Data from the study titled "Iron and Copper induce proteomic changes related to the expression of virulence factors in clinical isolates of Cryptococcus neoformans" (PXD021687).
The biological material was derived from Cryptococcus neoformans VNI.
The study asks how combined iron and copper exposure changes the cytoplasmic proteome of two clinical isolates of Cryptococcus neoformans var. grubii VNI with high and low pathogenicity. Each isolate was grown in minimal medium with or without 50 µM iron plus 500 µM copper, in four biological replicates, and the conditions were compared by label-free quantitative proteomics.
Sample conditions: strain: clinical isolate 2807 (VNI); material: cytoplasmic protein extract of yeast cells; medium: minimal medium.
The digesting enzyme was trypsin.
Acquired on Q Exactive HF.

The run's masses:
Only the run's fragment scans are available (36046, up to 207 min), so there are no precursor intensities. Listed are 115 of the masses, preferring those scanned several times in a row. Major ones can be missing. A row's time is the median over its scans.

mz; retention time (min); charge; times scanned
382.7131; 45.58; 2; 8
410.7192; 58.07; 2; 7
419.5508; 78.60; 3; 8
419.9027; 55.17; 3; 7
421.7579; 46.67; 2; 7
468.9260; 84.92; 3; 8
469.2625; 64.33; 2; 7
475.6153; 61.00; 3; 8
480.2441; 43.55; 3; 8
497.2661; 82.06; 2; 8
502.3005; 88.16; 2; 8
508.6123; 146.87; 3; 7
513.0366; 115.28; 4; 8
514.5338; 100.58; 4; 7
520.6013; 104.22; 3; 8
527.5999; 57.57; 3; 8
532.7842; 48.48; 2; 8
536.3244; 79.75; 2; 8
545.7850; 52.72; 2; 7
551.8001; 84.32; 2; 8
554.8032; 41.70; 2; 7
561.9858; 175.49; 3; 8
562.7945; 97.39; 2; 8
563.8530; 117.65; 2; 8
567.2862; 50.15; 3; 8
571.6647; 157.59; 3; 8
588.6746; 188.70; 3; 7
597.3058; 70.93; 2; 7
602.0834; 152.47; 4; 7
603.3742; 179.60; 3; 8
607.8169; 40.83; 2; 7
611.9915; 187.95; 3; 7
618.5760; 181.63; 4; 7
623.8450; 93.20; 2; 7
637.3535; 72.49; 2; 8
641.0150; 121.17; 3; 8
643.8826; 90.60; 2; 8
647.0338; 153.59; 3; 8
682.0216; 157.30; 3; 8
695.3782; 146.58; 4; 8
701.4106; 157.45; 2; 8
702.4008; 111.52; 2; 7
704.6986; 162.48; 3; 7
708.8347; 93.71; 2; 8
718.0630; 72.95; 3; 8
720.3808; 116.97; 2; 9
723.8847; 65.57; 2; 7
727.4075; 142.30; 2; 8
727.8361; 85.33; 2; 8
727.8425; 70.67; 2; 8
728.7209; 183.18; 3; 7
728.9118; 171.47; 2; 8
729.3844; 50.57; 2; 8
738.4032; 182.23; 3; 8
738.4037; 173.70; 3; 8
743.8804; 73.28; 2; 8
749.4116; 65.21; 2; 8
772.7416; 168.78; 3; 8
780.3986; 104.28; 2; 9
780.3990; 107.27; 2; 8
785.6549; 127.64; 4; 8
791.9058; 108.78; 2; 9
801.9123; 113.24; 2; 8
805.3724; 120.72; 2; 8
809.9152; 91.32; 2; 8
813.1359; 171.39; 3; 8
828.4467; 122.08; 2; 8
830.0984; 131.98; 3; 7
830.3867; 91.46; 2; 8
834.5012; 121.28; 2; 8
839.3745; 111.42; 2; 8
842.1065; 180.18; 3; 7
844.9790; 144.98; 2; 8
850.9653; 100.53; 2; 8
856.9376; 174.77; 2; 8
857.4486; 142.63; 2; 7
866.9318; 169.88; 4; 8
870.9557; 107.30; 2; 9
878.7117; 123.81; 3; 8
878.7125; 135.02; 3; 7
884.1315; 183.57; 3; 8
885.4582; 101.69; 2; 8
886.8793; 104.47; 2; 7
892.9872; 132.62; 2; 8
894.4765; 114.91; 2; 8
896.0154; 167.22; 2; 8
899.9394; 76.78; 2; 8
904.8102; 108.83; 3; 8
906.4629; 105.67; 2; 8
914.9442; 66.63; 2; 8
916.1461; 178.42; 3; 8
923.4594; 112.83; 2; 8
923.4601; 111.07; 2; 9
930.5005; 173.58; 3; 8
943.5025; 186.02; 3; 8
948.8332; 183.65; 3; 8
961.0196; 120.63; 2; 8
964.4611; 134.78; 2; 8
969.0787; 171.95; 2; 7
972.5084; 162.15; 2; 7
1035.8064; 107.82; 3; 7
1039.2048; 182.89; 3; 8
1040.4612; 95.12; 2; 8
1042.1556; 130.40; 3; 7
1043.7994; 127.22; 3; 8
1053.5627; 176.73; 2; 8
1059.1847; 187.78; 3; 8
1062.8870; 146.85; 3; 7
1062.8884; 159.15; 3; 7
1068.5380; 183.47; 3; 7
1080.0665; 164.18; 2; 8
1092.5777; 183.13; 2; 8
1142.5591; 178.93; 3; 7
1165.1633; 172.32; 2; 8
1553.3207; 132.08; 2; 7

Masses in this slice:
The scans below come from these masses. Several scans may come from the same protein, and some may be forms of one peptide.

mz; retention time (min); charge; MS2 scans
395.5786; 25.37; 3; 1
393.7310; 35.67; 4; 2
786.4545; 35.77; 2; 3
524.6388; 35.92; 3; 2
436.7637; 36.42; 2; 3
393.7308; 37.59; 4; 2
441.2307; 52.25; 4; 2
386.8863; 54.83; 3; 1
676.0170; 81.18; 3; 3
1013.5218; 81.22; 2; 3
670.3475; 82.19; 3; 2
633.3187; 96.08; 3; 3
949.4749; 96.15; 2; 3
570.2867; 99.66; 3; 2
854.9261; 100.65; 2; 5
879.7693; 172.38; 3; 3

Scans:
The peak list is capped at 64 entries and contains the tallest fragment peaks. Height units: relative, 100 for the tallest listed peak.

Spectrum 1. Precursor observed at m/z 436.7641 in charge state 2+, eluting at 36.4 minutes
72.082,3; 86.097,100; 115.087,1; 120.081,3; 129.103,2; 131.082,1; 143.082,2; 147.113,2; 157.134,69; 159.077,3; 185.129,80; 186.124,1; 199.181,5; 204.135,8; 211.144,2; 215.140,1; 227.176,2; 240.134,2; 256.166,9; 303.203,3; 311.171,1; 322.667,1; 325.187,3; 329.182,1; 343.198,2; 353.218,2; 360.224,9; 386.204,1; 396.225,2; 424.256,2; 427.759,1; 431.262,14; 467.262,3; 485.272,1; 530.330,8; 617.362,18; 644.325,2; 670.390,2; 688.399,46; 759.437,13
Peak identities:
147.113	y1 +K
204.135	y2 +G
303.203	y3 +V
360.224	y4 +G
431.262	y5 +A
530.330	y6 +V
617.362	y7 +S
688.399	y8 +A
759.437	y9 +A
185.129	b2 +LA
256.166	b3 +A
343.198	b4 +S
129.103	y1-H2O
186.124	y2-H2O
670.390	y8-H2O
325.187	b4-H2O
424.256	b5-H2O
157.134	a2
427.759	precursor-H2O++
115.087	AA-CO internal
131.082	AS-CO internal
143.082	AA internal
159.077	AS internal
329.182	AASV internal
72.082	imm. V
86.097	imm. L/I
Rank 1: LAASVAGVGK (confidence 99%)
Protein: Ribosomal protein L19 (CNAG_04448, J9VSC8)

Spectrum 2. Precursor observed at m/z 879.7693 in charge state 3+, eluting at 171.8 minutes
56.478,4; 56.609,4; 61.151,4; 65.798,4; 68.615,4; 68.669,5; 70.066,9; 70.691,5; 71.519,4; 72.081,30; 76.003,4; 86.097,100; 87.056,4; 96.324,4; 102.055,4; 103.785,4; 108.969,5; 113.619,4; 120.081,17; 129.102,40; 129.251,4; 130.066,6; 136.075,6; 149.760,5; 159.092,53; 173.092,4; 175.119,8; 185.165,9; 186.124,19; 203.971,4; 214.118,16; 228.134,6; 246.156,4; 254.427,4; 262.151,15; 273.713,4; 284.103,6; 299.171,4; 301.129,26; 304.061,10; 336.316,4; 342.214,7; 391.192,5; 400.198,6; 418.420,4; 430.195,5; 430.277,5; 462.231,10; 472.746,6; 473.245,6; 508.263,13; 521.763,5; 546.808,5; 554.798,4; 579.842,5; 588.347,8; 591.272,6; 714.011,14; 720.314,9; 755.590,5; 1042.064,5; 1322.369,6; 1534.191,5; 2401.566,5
Peak identities:
175.119	y1 +R
262.151	y2 +S
391.192	y3 +E
462.231	y4 +A
591.272	y5 +E
720.314	y6 +E
214.118	b2 +NV
342.214	b3 +K
472.746	b8++
508.263	b9++ +A
87.056	a1
186.124	a2
228.134	LN internal
299.171	LNA internal
301.129	WN internal
400.198	WNV internal
70.066	imm. P
72.081	imm. V
86.097	imm. L/I
102.055	imm. E
136.075	imm. Y
159.092	imm. W
473.245	b8++ isotope
Rank 1: NVKPDYLNAIWNVINYEEAESR (confidence 90%)
Protein: Superoxide dismutase [Mn], mitochondrial (SOD2, J9VWW9)

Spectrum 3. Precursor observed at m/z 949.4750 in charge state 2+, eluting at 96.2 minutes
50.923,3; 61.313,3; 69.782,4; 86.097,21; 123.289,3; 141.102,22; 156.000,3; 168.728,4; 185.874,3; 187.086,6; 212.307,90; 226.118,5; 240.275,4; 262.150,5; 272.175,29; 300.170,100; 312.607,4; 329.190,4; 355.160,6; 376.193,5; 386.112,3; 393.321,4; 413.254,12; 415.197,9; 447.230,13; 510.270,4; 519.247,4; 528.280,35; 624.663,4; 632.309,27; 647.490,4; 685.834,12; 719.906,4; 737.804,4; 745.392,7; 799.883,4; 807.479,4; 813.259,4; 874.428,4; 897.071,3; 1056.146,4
Peak identities:
262.150	y2 +SR
376.193	y3 +N
447.230	y4 +A
632.309	y6 +GQ
745.392	y7 +I
874.428	y8 +E
685.834	y13++
799.883	y15++ +LD
300.170	b2 +IW
413.254	b3 +L
528.280	b4 +D
510.270	b4-H2O
272.175	a2
226.118	PQ internal
355.160	PQE internal
415.197	WLD internal
86.097	imm. L/I
Rank 1: IWLDPQEAAEIGQANSR (confidence 99%)
Protein: Ribosomal protein L19 (CNAG_04448, J9VSC8)

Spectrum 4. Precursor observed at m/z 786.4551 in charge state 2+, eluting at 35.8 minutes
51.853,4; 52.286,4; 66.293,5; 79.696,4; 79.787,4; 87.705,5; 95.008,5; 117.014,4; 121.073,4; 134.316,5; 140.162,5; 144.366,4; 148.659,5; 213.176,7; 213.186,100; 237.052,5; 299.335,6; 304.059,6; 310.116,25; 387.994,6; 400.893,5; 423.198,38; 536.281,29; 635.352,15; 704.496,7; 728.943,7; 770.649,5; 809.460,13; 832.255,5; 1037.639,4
Peak identities:
809.460	y7
728.943	y13++
310.116	b3 +DGH
423.198	b4 +I
536.281	b5 +I
635.352	b6 +V
Rank 1: DGHIIVKPTVIHSR (confidence 90%)
Protein: Ribosomal protein L19 (CNAG_04448, J9VSC8)

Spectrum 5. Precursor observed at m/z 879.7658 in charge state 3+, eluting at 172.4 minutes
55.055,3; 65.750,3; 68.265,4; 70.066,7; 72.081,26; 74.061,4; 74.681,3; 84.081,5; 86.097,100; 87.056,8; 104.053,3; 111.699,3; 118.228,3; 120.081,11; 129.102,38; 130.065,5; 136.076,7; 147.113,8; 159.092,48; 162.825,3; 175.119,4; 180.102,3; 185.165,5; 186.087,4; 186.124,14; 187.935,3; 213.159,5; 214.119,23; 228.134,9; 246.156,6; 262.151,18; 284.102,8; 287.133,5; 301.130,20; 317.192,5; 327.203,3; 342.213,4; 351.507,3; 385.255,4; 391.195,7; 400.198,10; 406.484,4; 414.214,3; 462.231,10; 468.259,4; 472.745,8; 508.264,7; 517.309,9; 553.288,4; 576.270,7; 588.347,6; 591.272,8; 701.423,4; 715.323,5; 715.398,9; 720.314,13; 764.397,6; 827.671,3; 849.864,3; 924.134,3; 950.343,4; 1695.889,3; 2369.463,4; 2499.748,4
The same precursor as scan 2. The peaks in common include scan 2's b8++, b9++, y1, y2, y3, y4, y5 and y6.
Peak identities:
175.119	y1 +R
262.151	y2 +S
391.195	y3 +E
462.231	y4 +A
591.272	y5 +E
720.314	y6 +E
214.119	b2 +NV
342.213	b3 +K
472.745	b8++
508.264	b9++ +A
764.397	b13++
287.133	y5-H2O++
87.056	a1
186.124	a2
185.165	VI-CO internal
186.087	NA internal
213.159	VI internal
228.134	LN internal
301.130	WN internal
327.203	NVI internal
400.198	WNV internal
414.214	IWN internal
70.066	imm. P
72.081	imm. V
84.081	imm. K-NH3
86.097	imm. L/I
136.076	imm. Y
159.092	imm. W
Rank 1: NVKPDYLNAIWNVINYEEAESR (confidence 99%)
Protein: Superoxide dismutase [Mn], mitochondrial (SOD2, J9VWW9)

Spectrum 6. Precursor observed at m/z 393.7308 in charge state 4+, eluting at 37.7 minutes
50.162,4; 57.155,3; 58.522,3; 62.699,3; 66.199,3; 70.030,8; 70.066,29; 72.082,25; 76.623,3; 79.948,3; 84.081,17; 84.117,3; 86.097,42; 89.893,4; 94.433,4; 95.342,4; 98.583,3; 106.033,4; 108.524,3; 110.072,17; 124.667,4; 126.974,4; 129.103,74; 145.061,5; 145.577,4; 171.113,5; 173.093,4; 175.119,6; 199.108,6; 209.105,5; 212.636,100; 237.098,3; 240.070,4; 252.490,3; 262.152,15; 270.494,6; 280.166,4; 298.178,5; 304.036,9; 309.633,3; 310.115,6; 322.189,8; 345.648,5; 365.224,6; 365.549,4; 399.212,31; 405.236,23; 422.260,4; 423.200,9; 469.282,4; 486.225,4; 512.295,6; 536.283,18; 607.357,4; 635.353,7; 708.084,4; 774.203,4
The same neutral mass as scan 4, in a different charge state, but 2 min later. Recurring here: that scan's b3, b4, b5 and b6.
Peak identities:
175.119	y1 +R
262.152	y2 +S
399.212	y3 +H
512.295	y4 +I
405.236	y7++ +PTV
270.494	y7+++
469.282	y8++ +K
310.115	b3 +DGH
423.200	b4 +I
536.283	b5 +I
635.353	b6 +V
145.061	a2
607.357	a6
171.113	PT-CO internal
199.108	PT internal
280.166	PTV-H2O internal
298.178	PTV internal
70.066	imm. P
72.082	imm. V
84.081	imm. K-NH3
86.097	imm. L/I
110.072	imm. H
Rank 1: DGHIIVKPTVIHSR (confidence 99%)
Protein: Ribosomal protein L19 (CNAG_04448, J9VSC8)

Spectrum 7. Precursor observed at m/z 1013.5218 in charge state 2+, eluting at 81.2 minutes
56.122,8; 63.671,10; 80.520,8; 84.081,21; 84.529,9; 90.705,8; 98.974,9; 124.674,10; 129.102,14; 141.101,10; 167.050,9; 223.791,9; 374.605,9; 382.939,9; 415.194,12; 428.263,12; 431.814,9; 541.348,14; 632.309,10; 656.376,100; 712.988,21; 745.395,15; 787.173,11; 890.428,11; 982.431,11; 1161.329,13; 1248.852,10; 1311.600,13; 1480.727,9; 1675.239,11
Against scan 3, this peptide measures about 128.09 Da heavier. The peaks in common include that scan's y6 and y7. Moved by the same mass: scan 3's b2 to 428.263 (b3 here), b3 to 541.348 (b4 here), b4 to 656.376 (b5 here).
Peak identities:
632.309	y6
745.395	y7 +I
428.263	b3 +KIW
541.348	b4 +L
656.376	b5 +D
415.194	WLD internal
84.081	imm. K-NH3
Rank 1: KIWLDPQEAAEIGQANSR (confidence 90%)
Protein: Ribosomal protein L19 (CNAG_04448, J9VSC8)

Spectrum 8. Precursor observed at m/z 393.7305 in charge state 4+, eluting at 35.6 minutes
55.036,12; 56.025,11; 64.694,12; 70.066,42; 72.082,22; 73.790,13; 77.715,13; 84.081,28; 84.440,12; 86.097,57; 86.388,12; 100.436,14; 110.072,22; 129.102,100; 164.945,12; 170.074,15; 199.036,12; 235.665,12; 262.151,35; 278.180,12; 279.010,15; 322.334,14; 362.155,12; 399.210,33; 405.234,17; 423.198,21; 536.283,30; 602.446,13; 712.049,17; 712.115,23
The same precursor as scan 6, but 2 min earlier. Recurring here: that scan's b4, b5, y2, y3 and y7++.
Peak identities:
262.151	y2 +SR
399.210	y3 +H
405.234	y7++
423.198	b4
536.283	b5 +I
70.066	imm. P
72.082	imm. V
84.081	imm. K-NH3
86.097	imm. L/I
110.072	imm. H
Rank 1: DGHIIVKPTVIHSR (confidence 90%)
Protein: Ribosomal protein L19 (CNAG_04448, J9VSC8)

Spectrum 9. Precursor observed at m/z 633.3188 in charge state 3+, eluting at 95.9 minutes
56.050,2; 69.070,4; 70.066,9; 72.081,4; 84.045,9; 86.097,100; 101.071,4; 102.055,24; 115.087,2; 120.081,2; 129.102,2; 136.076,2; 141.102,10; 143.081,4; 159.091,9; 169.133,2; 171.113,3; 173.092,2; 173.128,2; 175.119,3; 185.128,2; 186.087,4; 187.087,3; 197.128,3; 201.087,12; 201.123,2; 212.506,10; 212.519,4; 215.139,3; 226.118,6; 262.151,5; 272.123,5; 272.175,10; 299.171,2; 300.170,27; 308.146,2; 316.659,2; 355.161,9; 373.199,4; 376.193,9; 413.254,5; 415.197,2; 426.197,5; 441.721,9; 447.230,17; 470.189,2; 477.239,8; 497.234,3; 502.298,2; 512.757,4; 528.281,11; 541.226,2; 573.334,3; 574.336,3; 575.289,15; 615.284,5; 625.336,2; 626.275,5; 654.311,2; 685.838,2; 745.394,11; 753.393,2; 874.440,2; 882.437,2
The same neutral mass as scan 3, at another charge and at about the same time. Shared peaks include scan 3's b3, b4, y2, y3, y4, y7, y8 and y13++.
Peak identities:
175.119	y1 +R
262.151	y2 +S
376.193	y3 +N
447.230	y4 +A
575.289	y5 +Q
316.659	y6++ +G
745.394	y7 +I
373.199	y7++
874.440	y8 +E
685.838	y13++
300.170	b2 +IW
413.254	b3 +L
528.281	b4 +D
625.336	b5 +P
753.393	b6 +Q
882.437	b7 +E
615.284	y6-NH3
308.146	y6-NH3++
272.175	a2
115.087	AA-CO internal
143.081	AA internal
171.113	IG internal
173.092	EA-CO internal
186.087	GQ internal
201.087	EA internal
226.118	PQ internal
272.123	EAA internal
299.171	IGQ internal
355.161	PQE internal
415.197	WLD internal
426.197	PQEA internal
470.189	DPQE internal
497.234	PQEAA internal
626.275	PQEAAE internal
70.066	imm. P
84.045	imm. E-H2O
86.097	imm. L/I
101.071	imm. Q
102.055	imm. E
159.091	imm. W
Rank 1: IWLDPQEAAEIGQANSR (confidence 99%)
Protein: Ribosomal protein L19 (CNAG_04448, J9VSC8)

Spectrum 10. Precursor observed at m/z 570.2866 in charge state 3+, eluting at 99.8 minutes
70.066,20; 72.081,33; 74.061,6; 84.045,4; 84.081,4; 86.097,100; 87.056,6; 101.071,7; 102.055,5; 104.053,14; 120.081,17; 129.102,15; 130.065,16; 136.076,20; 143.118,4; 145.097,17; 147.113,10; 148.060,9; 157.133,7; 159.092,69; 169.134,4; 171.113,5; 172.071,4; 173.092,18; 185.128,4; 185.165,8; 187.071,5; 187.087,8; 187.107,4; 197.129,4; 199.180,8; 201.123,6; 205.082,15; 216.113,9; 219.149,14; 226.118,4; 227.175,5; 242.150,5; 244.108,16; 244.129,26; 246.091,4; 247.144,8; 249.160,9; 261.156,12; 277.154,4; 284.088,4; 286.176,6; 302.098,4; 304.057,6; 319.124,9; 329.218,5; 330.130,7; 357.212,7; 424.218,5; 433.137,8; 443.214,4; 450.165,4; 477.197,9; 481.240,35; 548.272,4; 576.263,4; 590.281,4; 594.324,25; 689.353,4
Peak identities:
147.113	y1 +K
74.061	y1++
261.156	y2 +N
424.218	y3 +Y
481.240	y4 +G
594.324	y5 +L
173.092	b2 +TA
244.129	b3 +A
357.212	b4 +I
129.102	y1-H2O
226.118	b3-H2O
145.097	a2
329.218	a4
143.118	LG-CO internal
157.133	AI-CO internal
171.113	LG internal
185.128	AI internal
216.113	GW-CO internal
242.150	IQ internal
244.108	GW internal
84.045	imm. Q-NH3
84.081	imm. K-NH3
86.097	imm. L/I
87.056	imm. N
101.071	imm. Q
136.076	imm. Y
159.092	imm. W
Rank 1: TAAIQGSGWGWLGYNK (confidence 99%)
Protein: Superoxide dismutase [Mn], mitochondrial (SOD2, J9VWW9)

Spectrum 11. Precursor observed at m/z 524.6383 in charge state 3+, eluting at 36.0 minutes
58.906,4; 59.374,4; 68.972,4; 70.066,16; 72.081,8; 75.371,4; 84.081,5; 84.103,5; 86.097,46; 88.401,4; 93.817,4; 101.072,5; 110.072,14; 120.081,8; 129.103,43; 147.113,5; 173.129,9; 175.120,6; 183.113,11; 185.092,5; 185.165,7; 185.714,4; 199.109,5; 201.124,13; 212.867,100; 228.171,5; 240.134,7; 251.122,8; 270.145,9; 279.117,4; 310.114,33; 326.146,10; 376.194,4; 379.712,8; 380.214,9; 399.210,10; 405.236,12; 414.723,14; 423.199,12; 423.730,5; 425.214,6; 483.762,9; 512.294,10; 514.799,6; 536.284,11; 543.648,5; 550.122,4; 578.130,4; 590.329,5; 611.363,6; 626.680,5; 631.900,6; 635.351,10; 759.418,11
The same neutral mass as scan 8, in a different charge state and at about the same time. Shared peaks include that scan's b4, b5, y3 and y7++.
Peak identities:
175.120	y1 +R
399.210	y3 +HS
512.294	y4 +I
611.363	y5 +V
405.236	y7++ +PT
631.900	y11++
310.114	b3 +DGH
423.199	b4 +I
536.284	b5 +I
635.351	b6 +V
70.066	imm. P
72.081	imm. V
84.081	imm. K-NH3
86.097	imm. L/I
110.072	imm. H
Rank 1: DGHIIVKPTVIHSR (confidence 99%)
Protein: Ribosomal protein L19 (CNAG_04448, J9VSC8)

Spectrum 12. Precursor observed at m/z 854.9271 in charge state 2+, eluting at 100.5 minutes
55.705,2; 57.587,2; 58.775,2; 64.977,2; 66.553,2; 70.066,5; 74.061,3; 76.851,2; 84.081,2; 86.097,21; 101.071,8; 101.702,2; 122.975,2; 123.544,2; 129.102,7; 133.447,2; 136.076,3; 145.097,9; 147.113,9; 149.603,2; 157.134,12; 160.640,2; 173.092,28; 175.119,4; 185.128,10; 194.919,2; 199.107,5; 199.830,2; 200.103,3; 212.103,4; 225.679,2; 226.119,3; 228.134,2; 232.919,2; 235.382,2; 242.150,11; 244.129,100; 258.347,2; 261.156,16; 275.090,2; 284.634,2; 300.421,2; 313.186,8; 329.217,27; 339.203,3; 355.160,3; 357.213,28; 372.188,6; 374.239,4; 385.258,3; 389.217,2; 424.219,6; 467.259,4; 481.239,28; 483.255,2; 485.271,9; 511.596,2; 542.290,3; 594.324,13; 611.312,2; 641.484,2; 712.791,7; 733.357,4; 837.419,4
Same neutral mass as scan 10, in a different charge state. The peaks in common include that scan's b2, b3, b4, y1, y2, y3, y4 and y5.
Peak identities:
147.113	y1 +K
261.156	y2 +N
424.219	y3 +Y
481.239	y4 +G
594.324	y5 +L
837.419	y7 +GW
173.092	b2 +TA
244.129	b3 +A
357.213	b4 +I
485.271	b5 +Q
542.290	b6 +G
129.102	y1-H2O
226.119	b3-H2O
339.203	b4-H2O
467.259	b5-H2O
611.312	b7-H2O
74.061	a1
145.097	a2
329.217	a4
157.134	AI-CO internal
185.128	AI internal
242.150	IQ internal
313.186	AIQ internal
84.081	imm. K-NH3
86.097	imm. L/I
101.071	imm. Q
136.076	imm. Y
Rank 1: TAAIQGSGWGWLGYNK (confidence 99%)
Protein: Superoxide dismutase [Mn], mitochondrial (SOD2, J9VWW9)

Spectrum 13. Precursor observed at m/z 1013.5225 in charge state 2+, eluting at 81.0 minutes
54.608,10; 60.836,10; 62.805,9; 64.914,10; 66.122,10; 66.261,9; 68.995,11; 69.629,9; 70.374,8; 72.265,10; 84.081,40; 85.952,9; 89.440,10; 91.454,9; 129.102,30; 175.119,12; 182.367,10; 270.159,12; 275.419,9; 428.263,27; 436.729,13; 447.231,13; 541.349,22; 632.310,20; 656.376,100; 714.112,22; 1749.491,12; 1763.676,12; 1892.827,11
The same precursor as scan 7 and at about the same time. Shared peaks include that scan's b3, b4, b5 and y6.
Peak identities:
175.119	y1 +R
447.231	y4 +ANS
632.310	y6 +GQ
428.263	b3 +KIW
541.349	b4 +L
656.376	b5 +D
84.081	imm. K-NH3
Rank 1: KIWLDPQEAAEIGQANSR (confidence 90%)
Protein: Ribosomal protein L19 (CNAG_04448, J9VSC8)

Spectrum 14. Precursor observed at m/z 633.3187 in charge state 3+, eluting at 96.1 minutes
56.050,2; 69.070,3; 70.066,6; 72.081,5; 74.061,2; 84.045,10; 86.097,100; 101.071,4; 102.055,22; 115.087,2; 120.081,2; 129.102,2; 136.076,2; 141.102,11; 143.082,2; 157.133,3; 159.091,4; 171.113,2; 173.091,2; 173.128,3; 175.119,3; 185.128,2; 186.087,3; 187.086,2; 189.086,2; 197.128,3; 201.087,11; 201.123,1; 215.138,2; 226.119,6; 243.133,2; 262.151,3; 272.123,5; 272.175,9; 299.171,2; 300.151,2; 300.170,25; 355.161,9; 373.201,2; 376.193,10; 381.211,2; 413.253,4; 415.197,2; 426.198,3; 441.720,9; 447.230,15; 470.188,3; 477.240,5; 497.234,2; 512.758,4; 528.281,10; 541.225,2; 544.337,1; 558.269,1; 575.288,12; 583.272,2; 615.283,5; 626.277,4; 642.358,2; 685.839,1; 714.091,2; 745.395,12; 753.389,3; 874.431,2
Same precursor as scan 9 and at about the same time. Shared peaks include scan 9's y2, y3, y4, y5, y7, y7++, y8 and y13++.
Peak identities:
175.119	y1 +R
262.151	y2 +S
376.193	y3 +N
447.230	y4 +A
575.288	y5 +Q
745.395	y7 +IG
373.201	y7++
874.431	y8 +E
685.839	y13++
300.170	b2 +IW
413.253	b3 +L
528.281	b4 +D
753.389	b6 +PQ
615.283	y6-NH3
272.175	a2
115.087	AA-CO internal
143.082	AA internal
171.113	IG internal
173.091	EA-CO internal
186.087	GQ internal
201.087	EA internal
215.138	EI-CO internal
226.119	PQ internal
243.133	EI internal
272.123	EAA internal
299.171	IGQ internal
355.161	PQE internal
415.197	WLD internal
426.198	PQEA internal
470.188	DPQE internal
497.234	PQEAA internal
626.277	PQEAAE internal
70.066	imm. P
84.045	imm. E-H2O
86.097	imm. L/I
101.071	imm. Q
102.055	imm. E
159.091	imm. W
Rank 1: IWLDPQEAAEIGQANSR (confidence 99%)
Protein: Ribosomal protein L19 (CNAG_04448, J9VSC8)

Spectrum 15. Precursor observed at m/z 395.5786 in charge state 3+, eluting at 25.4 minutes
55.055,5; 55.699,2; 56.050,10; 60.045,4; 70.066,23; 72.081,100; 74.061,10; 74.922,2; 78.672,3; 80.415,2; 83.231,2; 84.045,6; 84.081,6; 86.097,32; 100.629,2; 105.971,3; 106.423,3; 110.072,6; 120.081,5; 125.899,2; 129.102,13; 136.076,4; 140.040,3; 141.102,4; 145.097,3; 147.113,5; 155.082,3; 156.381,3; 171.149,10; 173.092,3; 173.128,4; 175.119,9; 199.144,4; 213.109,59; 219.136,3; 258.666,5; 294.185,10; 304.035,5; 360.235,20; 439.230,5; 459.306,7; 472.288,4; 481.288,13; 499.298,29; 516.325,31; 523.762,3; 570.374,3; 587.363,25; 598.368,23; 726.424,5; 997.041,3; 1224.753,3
Peak identities:
175.119	y1 +R
360.235	y3 +GK
459.306	y4 +V
516.325	y5 +G
258.666	y5++
587.363	y6 +A
294.185	y6++
499.298	b5
598.368	b6 +V
726.424	b8 +AG
481.288	b5-H2O
570.374	a6
60.045	imm. S
72.081	imm. V
84.081	imm. K-NH3
86.097	imm. L/I
Rank 1: RLAASVAGVGKR (confidence 99%)
Protein: Ribosomal protein L19 (CNAG_04448, J9VSC8)

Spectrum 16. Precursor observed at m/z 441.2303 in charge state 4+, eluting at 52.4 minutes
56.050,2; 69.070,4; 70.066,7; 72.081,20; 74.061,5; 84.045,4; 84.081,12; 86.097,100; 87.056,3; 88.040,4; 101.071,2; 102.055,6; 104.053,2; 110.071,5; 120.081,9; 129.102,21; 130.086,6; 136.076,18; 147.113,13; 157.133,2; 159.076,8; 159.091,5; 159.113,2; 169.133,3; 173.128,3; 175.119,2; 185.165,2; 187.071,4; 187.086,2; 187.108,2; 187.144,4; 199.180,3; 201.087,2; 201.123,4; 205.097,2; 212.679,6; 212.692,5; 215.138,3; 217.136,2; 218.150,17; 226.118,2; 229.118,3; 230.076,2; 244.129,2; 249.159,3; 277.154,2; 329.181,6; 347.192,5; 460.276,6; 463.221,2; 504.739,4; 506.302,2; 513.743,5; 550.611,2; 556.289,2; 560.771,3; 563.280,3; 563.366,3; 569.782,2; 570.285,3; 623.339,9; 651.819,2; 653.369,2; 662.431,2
Peak identities:
147.113	y1 +K
74.061	y1++
218.150	y2 +A
347.192	y3 +E
460.276	y4 +L
623.339	y5 +Y
229.118	b2 +ID
463.221	b7++
513.743	b8++ +T
570.285	b9++ +L
651.819	b10++ +Y
129.102	y1-H2O
130.086	y1-NH3
329.181	y3-H2O
504.739	b8-H2O++
201.123	a2
187.144	TL-CO internal
201.087	EA internal
215.138	TL internal
244.129	DK internal
249.159	LY-CO internal
277.154	LY internal
84.045	imm. E-H2O
84.081	imm. K-NH3
86.097	imm. L/I
88.040	imm. D
102.055	imm. E
104.053	imm. M
110.071	imm. H
136.076	imm. Y
Rank 1: IDKHMYHTLYLEAK (confidence 99%)
Protein: Ribosomal protein L19 (CNAG_04448, J9VSC8)

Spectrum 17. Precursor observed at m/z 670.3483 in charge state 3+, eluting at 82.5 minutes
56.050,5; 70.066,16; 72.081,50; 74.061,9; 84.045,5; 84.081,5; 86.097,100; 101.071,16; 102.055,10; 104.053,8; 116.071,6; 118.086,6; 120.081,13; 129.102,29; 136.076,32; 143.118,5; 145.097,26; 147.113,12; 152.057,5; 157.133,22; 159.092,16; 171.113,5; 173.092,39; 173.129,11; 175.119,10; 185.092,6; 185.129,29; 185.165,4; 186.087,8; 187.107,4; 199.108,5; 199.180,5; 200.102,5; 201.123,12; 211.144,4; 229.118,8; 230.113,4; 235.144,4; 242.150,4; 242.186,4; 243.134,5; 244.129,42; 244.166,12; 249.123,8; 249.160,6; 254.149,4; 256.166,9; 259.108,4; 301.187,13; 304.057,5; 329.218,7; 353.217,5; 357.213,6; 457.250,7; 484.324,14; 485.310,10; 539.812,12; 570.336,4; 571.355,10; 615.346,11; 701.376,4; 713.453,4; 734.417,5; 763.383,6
Against scan 12, the neutral mass is about 300.18 Da heavier. Recurring here: scan 12's b2, b3, b4 and y1.
Peak identities:
147.113	y1 +K
74.061	y1++
173.092	b2 +TA
244.129	b3 +A
357.213	b4 +I
129.102	y1-H2O
116.071	y2-NH3++
301.187	y3-H2O
145.097	a2
329.218	a4
256.166	AAI internal
84.045	imm. Q-NH3
84.081	imm. K-NH3
86.097	imm. L/I
101.071	imm. Q
136.076	imm. Y
159.092	imm. W
Rank 1: TAAIQGSGWGWLGYNKATK (confidence 60%) or something unlisted (confidence 40%)
Protein: Superoxide dismutase [Mn], mitochondrial (SOD2, J9VWW9), if the peptide is right

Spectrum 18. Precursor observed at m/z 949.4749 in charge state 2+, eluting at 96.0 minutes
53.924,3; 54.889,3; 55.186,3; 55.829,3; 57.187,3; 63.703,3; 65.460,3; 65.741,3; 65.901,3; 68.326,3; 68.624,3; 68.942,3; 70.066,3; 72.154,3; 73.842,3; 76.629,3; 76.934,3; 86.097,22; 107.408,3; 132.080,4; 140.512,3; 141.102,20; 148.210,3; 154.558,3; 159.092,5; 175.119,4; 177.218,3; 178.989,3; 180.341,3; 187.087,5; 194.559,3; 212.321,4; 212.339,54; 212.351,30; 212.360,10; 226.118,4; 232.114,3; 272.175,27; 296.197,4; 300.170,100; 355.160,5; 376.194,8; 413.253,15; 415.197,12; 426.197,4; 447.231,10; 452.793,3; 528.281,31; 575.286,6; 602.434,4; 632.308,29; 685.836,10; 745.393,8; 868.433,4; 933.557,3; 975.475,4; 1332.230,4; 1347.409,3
The same precursor as scan 3 and at about the same time. The peaks in common include scan 3's b2, b3, b4, y3, y4, y6, y7 and y13++.
Peak identities:
175.119	y1 +R
376.194	y3 +NS
447.231	y4 +A
575.286	y5 +Q
632.308	y6 +G
745.393	y7 +I
685.836	y13++
300.170	b2 +IW
413.253	b3 +L
528.281	b4 +D
272.175	a2
226.118	PQ internal
355.160	PQE internal
415.197	WLD internal
426.197	PQEA internal
70.066	imm. P
86.097	imm. L/I
159.092	imm. W
Rank 1: IWLDPQEAAEIGQANSR (confidence 99%)
Protein: Ribosomal protein L19 (CNAG_04448, J9VSC8)

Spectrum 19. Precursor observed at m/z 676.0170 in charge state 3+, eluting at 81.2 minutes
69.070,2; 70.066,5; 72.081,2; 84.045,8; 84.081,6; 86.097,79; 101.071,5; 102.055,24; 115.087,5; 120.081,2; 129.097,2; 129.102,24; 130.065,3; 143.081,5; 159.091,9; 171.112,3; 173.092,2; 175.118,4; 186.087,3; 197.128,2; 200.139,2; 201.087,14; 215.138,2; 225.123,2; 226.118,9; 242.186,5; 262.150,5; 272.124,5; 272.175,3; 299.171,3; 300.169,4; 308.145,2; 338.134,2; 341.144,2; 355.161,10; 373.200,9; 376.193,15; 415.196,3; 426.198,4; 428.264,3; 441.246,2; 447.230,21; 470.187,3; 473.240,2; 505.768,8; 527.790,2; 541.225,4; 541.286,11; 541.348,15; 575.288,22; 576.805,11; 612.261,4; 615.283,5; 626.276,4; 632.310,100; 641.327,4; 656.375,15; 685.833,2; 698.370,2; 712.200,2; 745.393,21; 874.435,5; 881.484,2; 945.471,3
The same neutral mass as scan 7, in a different charge state and at about the same time. The peaks in common include that scan's b3, b4, b5, y6 and y7.
Peak identities:
175.118	y1 +R
262.150	y2 +S
376.193	y3 +N
447.230	y4 +A
575.288	y5 +Q
632.310	y6 +G
745.393	y7 +I
373.200	y7++
874.435	y8 +E
945.471	y9 +A
473.240	y9++
685.833	y13++
242.186	b2 +KI
428.264	b3 +W
541.348	b4 +L
656.375	b5 +D
881.484	b7 +PQ
441.246	b7++
505.768	b8++ +E
541.286	b9++ +A
576.805	b10++ +A
641.327	b11++ +E
615.283	y6-NH3
308.145	y6-NH3++
115.087	AA-CO internal
143.081	AA internal
171.112	IG internal
173.092	EA-CO internal
186.087	GQ internal
201.087	EA internal
226.118	PQ internal
272.124	EAA internal
272.175	IW-CO internal
299.171	IGQ internal
300.169	IW internal
341.144	DPQ internal
355.161	PQE internal
415.196	WLD internal
426.198	PQEA internal
470.187	DPQE internal
626.276	PQEAAE internal
70.066	imm. P
84.045	imm. E-H2O
84.081	imm. K-NH3
86.097	imm. L/I
101.071	imm. Q
102.055	imm. E
159.091	imm. W
Rank 1: KIWLDPQEAAEIGQANSR (confidence 99%)
Protein: Ribosomal protein L19 (CNAG_04448, J9VSC8)

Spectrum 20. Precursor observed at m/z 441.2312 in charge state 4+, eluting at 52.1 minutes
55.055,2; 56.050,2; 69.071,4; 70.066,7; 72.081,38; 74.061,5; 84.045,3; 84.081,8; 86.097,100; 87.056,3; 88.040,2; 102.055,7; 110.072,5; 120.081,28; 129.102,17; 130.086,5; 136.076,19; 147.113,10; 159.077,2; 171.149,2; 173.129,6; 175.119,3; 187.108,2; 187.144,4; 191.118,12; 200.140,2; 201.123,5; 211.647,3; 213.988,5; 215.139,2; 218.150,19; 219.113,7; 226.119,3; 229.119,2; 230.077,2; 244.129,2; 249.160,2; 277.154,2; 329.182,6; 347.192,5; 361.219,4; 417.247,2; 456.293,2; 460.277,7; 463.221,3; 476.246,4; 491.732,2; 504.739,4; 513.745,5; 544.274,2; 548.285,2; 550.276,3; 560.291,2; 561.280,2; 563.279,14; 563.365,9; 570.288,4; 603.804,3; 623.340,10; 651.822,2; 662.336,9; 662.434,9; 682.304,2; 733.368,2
The same precursor as scan 16 and at about the same time. The peaks in common include scan 16's b9++, b10++, y1, y1++, y2, y3, y4 and y5.
Peak identities:
147.113	y1 +K
74.061	y1++
218.150	y2 +A
347.192	y3 +E
460.277	y4 +L
623.340	y5 +Y
550.276	y13+++
229.119	b2 +ID
463.221	b7++
513.745	b8++ +T
570.288	b9++ +L
651.822	b10++ +Y
129.102	y1-H2O
130.086	y1-NH3
200.140	y2-H2O
329.182	y3-H2O
560.291	y9-H2O++
504.739	b8-H2O++
561.280	b9-H2O++
201.123	a2
187.144	TL-CO internal
215.139	TL internal
244.129	DK internal
249.160	LY-CO internal
277.154	LY internal
84.045	imm. E-H2O
84.081	imm. K-NH3
86.097	imm. L/I
88.040	imm. D
102.055	imm. E
110.072	imm. H
136.076	imm. Y
Rank 1: IDKHMYHTLYLEAK (confidence 99%)
Protein: Ribosomal protein L19 (CNAG_04448, J9VSC8)

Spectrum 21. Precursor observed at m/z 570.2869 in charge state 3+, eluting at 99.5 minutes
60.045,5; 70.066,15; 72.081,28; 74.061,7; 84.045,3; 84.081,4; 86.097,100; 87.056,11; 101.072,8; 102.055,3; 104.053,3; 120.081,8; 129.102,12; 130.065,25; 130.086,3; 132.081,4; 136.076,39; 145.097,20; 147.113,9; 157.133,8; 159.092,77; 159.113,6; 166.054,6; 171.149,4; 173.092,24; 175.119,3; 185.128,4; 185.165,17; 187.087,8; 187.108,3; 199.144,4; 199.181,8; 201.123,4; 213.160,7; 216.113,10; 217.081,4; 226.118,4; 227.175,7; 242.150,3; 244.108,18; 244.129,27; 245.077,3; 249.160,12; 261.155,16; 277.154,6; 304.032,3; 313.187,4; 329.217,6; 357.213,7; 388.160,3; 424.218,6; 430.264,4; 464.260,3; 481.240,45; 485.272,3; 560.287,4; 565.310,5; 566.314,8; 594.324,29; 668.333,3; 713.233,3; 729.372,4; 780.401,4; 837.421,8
The same neutral mass as scan 12, at another charge. The peaks in common include scan 12's b4, b5, y1, y2, y3, y4, y5 and y7.
Peak identities:
147.113	y1 +K
74.061	y1++
261.155	y2 +N
424.218	y3 +Y
481.240	y4 +G
594.324	y5 +L
780.401	y6 +W
837.421	y7 +G
173.092	b2 +TA
244.129	b3 +A
357.213	b4 +I
485.272	b5 +Q
129.102	y1-H2O
130.086	y1-NH3
226.118	b3-H2O
668.333	b8-H2O
145.097	a2
329.217	a4
157.133	AI-CO internal
185.128	AI internal
216.113	GW-CO internal
242.150	IQ internal
244.108	GW internal
313.187	AIQ internal
388.160	GSGW internal
60.045	imm. S
84.045	imm. Q-NH3
84.081	imm. K-NH3
86.097	imm. L/I
87.056	imm. N
101.072	imm. Q
136.076	imm. Y
159.092	imm. W
Rank 1: TAAIQGSGWGWLGYNK (confidence 99%)
Protein: Superoxide dismutase [Mn], mitochondrial (SOD2, J9VWW9)

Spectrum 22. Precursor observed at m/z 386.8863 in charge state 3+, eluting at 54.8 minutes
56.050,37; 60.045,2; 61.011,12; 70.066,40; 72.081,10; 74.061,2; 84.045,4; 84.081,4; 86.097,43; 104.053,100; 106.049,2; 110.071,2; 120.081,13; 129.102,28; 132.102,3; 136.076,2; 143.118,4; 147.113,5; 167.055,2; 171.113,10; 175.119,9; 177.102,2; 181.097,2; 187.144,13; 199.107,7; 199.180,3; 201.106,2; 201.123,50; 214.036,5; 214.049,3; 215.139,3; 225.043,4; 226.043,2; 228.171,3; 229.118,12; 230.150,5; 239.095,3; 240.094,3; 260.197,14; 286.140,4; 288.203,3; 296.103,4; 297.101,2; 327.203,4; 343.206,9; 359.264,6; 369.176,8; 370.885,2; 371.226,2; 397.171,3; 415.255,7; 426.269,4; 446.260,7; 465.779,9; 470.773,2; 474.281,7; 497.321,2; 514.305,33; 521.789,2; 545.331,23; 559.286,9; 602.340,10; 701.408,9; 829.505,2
Peak identities:
175.119	y1 +R
288.203	y2 +L
474.281	y3 +W
602.340	y4 +Q
701.408	y5 +V
829.505	y6 +K
415.255	y6++
465.779	y7++ +T
514.305	y8++ +P
343.206	y8+++
201.106	a2
171.113	PT-CO internal
181.097	PT-H2O internal
199.107	PT internal
228.171	KV internal
230.150	TK internal
327.203	PTK internal
426.269	PTKV internal
70.066	imm. P
72.081	imm. V
74.061	imm. T
84.045	imm. Q-NH3
84.081	imm. K-NH3
86.097	imm. L/I
104.053	imm. M
Rank 1: MPTKVQWLR (confidence 99%)
Protein: Ribosomal protein L19 (CNAG_04448, J9VSC8)

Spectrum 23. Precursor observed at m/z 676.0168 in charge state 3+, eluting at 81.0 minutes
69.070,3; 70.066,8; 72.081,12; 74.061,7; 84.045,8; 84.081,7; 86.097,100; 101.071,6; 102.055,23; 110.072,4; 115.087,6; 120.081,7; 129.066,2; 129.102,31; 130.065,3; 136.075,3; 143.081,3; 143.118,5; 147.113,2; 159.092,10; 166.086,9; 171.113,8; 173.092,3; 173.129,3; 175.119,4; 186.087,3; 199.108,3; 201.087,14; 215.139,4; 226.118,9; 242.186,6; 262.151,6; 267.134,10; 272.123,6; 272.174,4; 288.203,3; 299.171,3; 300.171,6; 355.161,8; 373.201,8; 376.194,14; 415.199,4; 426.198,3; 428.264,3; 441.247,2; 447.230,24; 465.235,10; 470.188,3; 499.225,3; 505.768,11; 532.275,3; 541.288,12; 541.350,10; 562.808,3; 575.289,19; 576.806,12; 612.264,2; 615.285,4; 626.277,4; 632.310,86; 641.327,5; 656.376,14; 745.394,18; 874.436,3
The same neutral mass as scan 7, at another charge and at about the same time. Recurring here: scan 7's b3, b4, b5, y6 and y7.
Peak identities:
175.119	y1 +R
262.151	y2 +S
376.194	y3 +N
447.230	y4 +A
575.289	y5 +Q
632.310	y6 +G
745.394	y7 +I
373.201	y7++
874.436	y8 +E
242.186	b2 +KI
428.264	b3 +W
541.350	b4 +L
656.376	b5 +D
441.247	b7++ +PQ
505.768	b8++ +E
541.288	b9++ +A
576.806	b10++ +A
641.327	b11++ +E
615.285	y6-NH3
115.087	AA-CO internal
143.081	AA internal
143.118	IG-CO internal
171.113	IG internal
173.092	EA-CO internal
186.087	GQ internal
201.087	EA internal
226.118	PQ internal
272.123	EAA internal
272.174	IW-CO internal
299.171	IGQ internal
300.171	IW internal
355.161	PQE internal
415.199	WLD internal
426.198	PQEA internal
470.188	DPQE internal
626.277	PQEAAE internal
70.066	imm. P
84.045	imm. E-H2O
84.081	imm. K-NH3
86.097	imm. L/I
101.071	imm. Q
102.055	imm. E
159.092	imm. W
Rank 1: KIWLDPQEAAEIGQANSR (confidence 99%)
Protein: Ribosomal protein L19 (CNAG_04448, J9VSC8)

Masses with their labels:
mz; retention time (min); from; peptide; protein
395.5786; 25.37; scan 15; RLAASVAGVGKR; Ribosomal protein L19 (J9VSC8)
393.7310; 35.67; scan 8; DGHIIVKPTVIHSR; Ribosomal protein L19 (J9VSC8)
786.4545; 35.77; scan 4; DGHIIVKPTVIHSR; Ribosomal protein L19 (J9VSC8)
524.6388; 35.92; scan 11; DGHIIVKPTVIHSR; Ribosomal protein L19 (J9VSC8)
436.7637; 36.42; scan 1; LAASVAGVGK; Ribosomal protein L19 (J9VSC8)
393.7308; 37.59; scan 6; DGHIIVKPTVIHSR; Ribosomal protein L19 (J9VSC8)
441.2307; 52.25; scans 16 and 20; IDKHMYHTLYLEAK; Ribosomal protein L19 (J9VSC8)
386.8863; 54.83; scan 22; MPTKVQWLR; Ribosomal protein L19 (J9VSC8)
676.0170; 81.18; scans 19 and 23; KIWLDPQEAAEIGQANSR; Ribosomal protein L19 (J9VSC8)
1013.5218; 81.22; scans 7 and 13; KIWLDPQEAAEIGQANSR; Ribosomal protein L19 (J9VSC8)
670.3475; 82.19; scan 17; TAAIQGSGWGWLGYNKATK (uncertain); SOD2, if the peptide is right
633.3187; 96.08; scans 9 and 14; IWLDPQEAAEIGQANSR; Ribosomal protein L19 (J9VSC8)
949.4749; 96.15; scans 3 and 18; IWLDPQEAAEIGQANSR; Ribosomal protein L19 (J9VSC8)
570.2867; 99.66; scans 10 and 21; TAAIQGSGWGWLGYNK; SOD2
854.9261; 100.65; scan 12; TAAIQGSGWGWLGYNK; SOD2
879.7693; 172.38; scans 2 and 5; NVKPDYLNAIWNVINYEEAESR; SOD2

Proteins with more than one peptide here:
- Scans 1, 3, 4, 6, 7, 8, 9, 11, 13, 14, 15, 16, 18, 19, 20, 22 and 23: 7 peptides of Ribosomal protein L19 (CNAG_04448, J9VSC8). These scans cover residues 9-38, 47-60, 89-97 and 115-128 of its 194 residues.
- Scans 2, 5, 10, 12 and 21: 2 peptides of Superoxide dismutase [Mn], mitochondrial (SOD2, J9VWW9). These scans cover residues 146-161 and 199-220 of its 225 residues. Scan 17 may belong here too.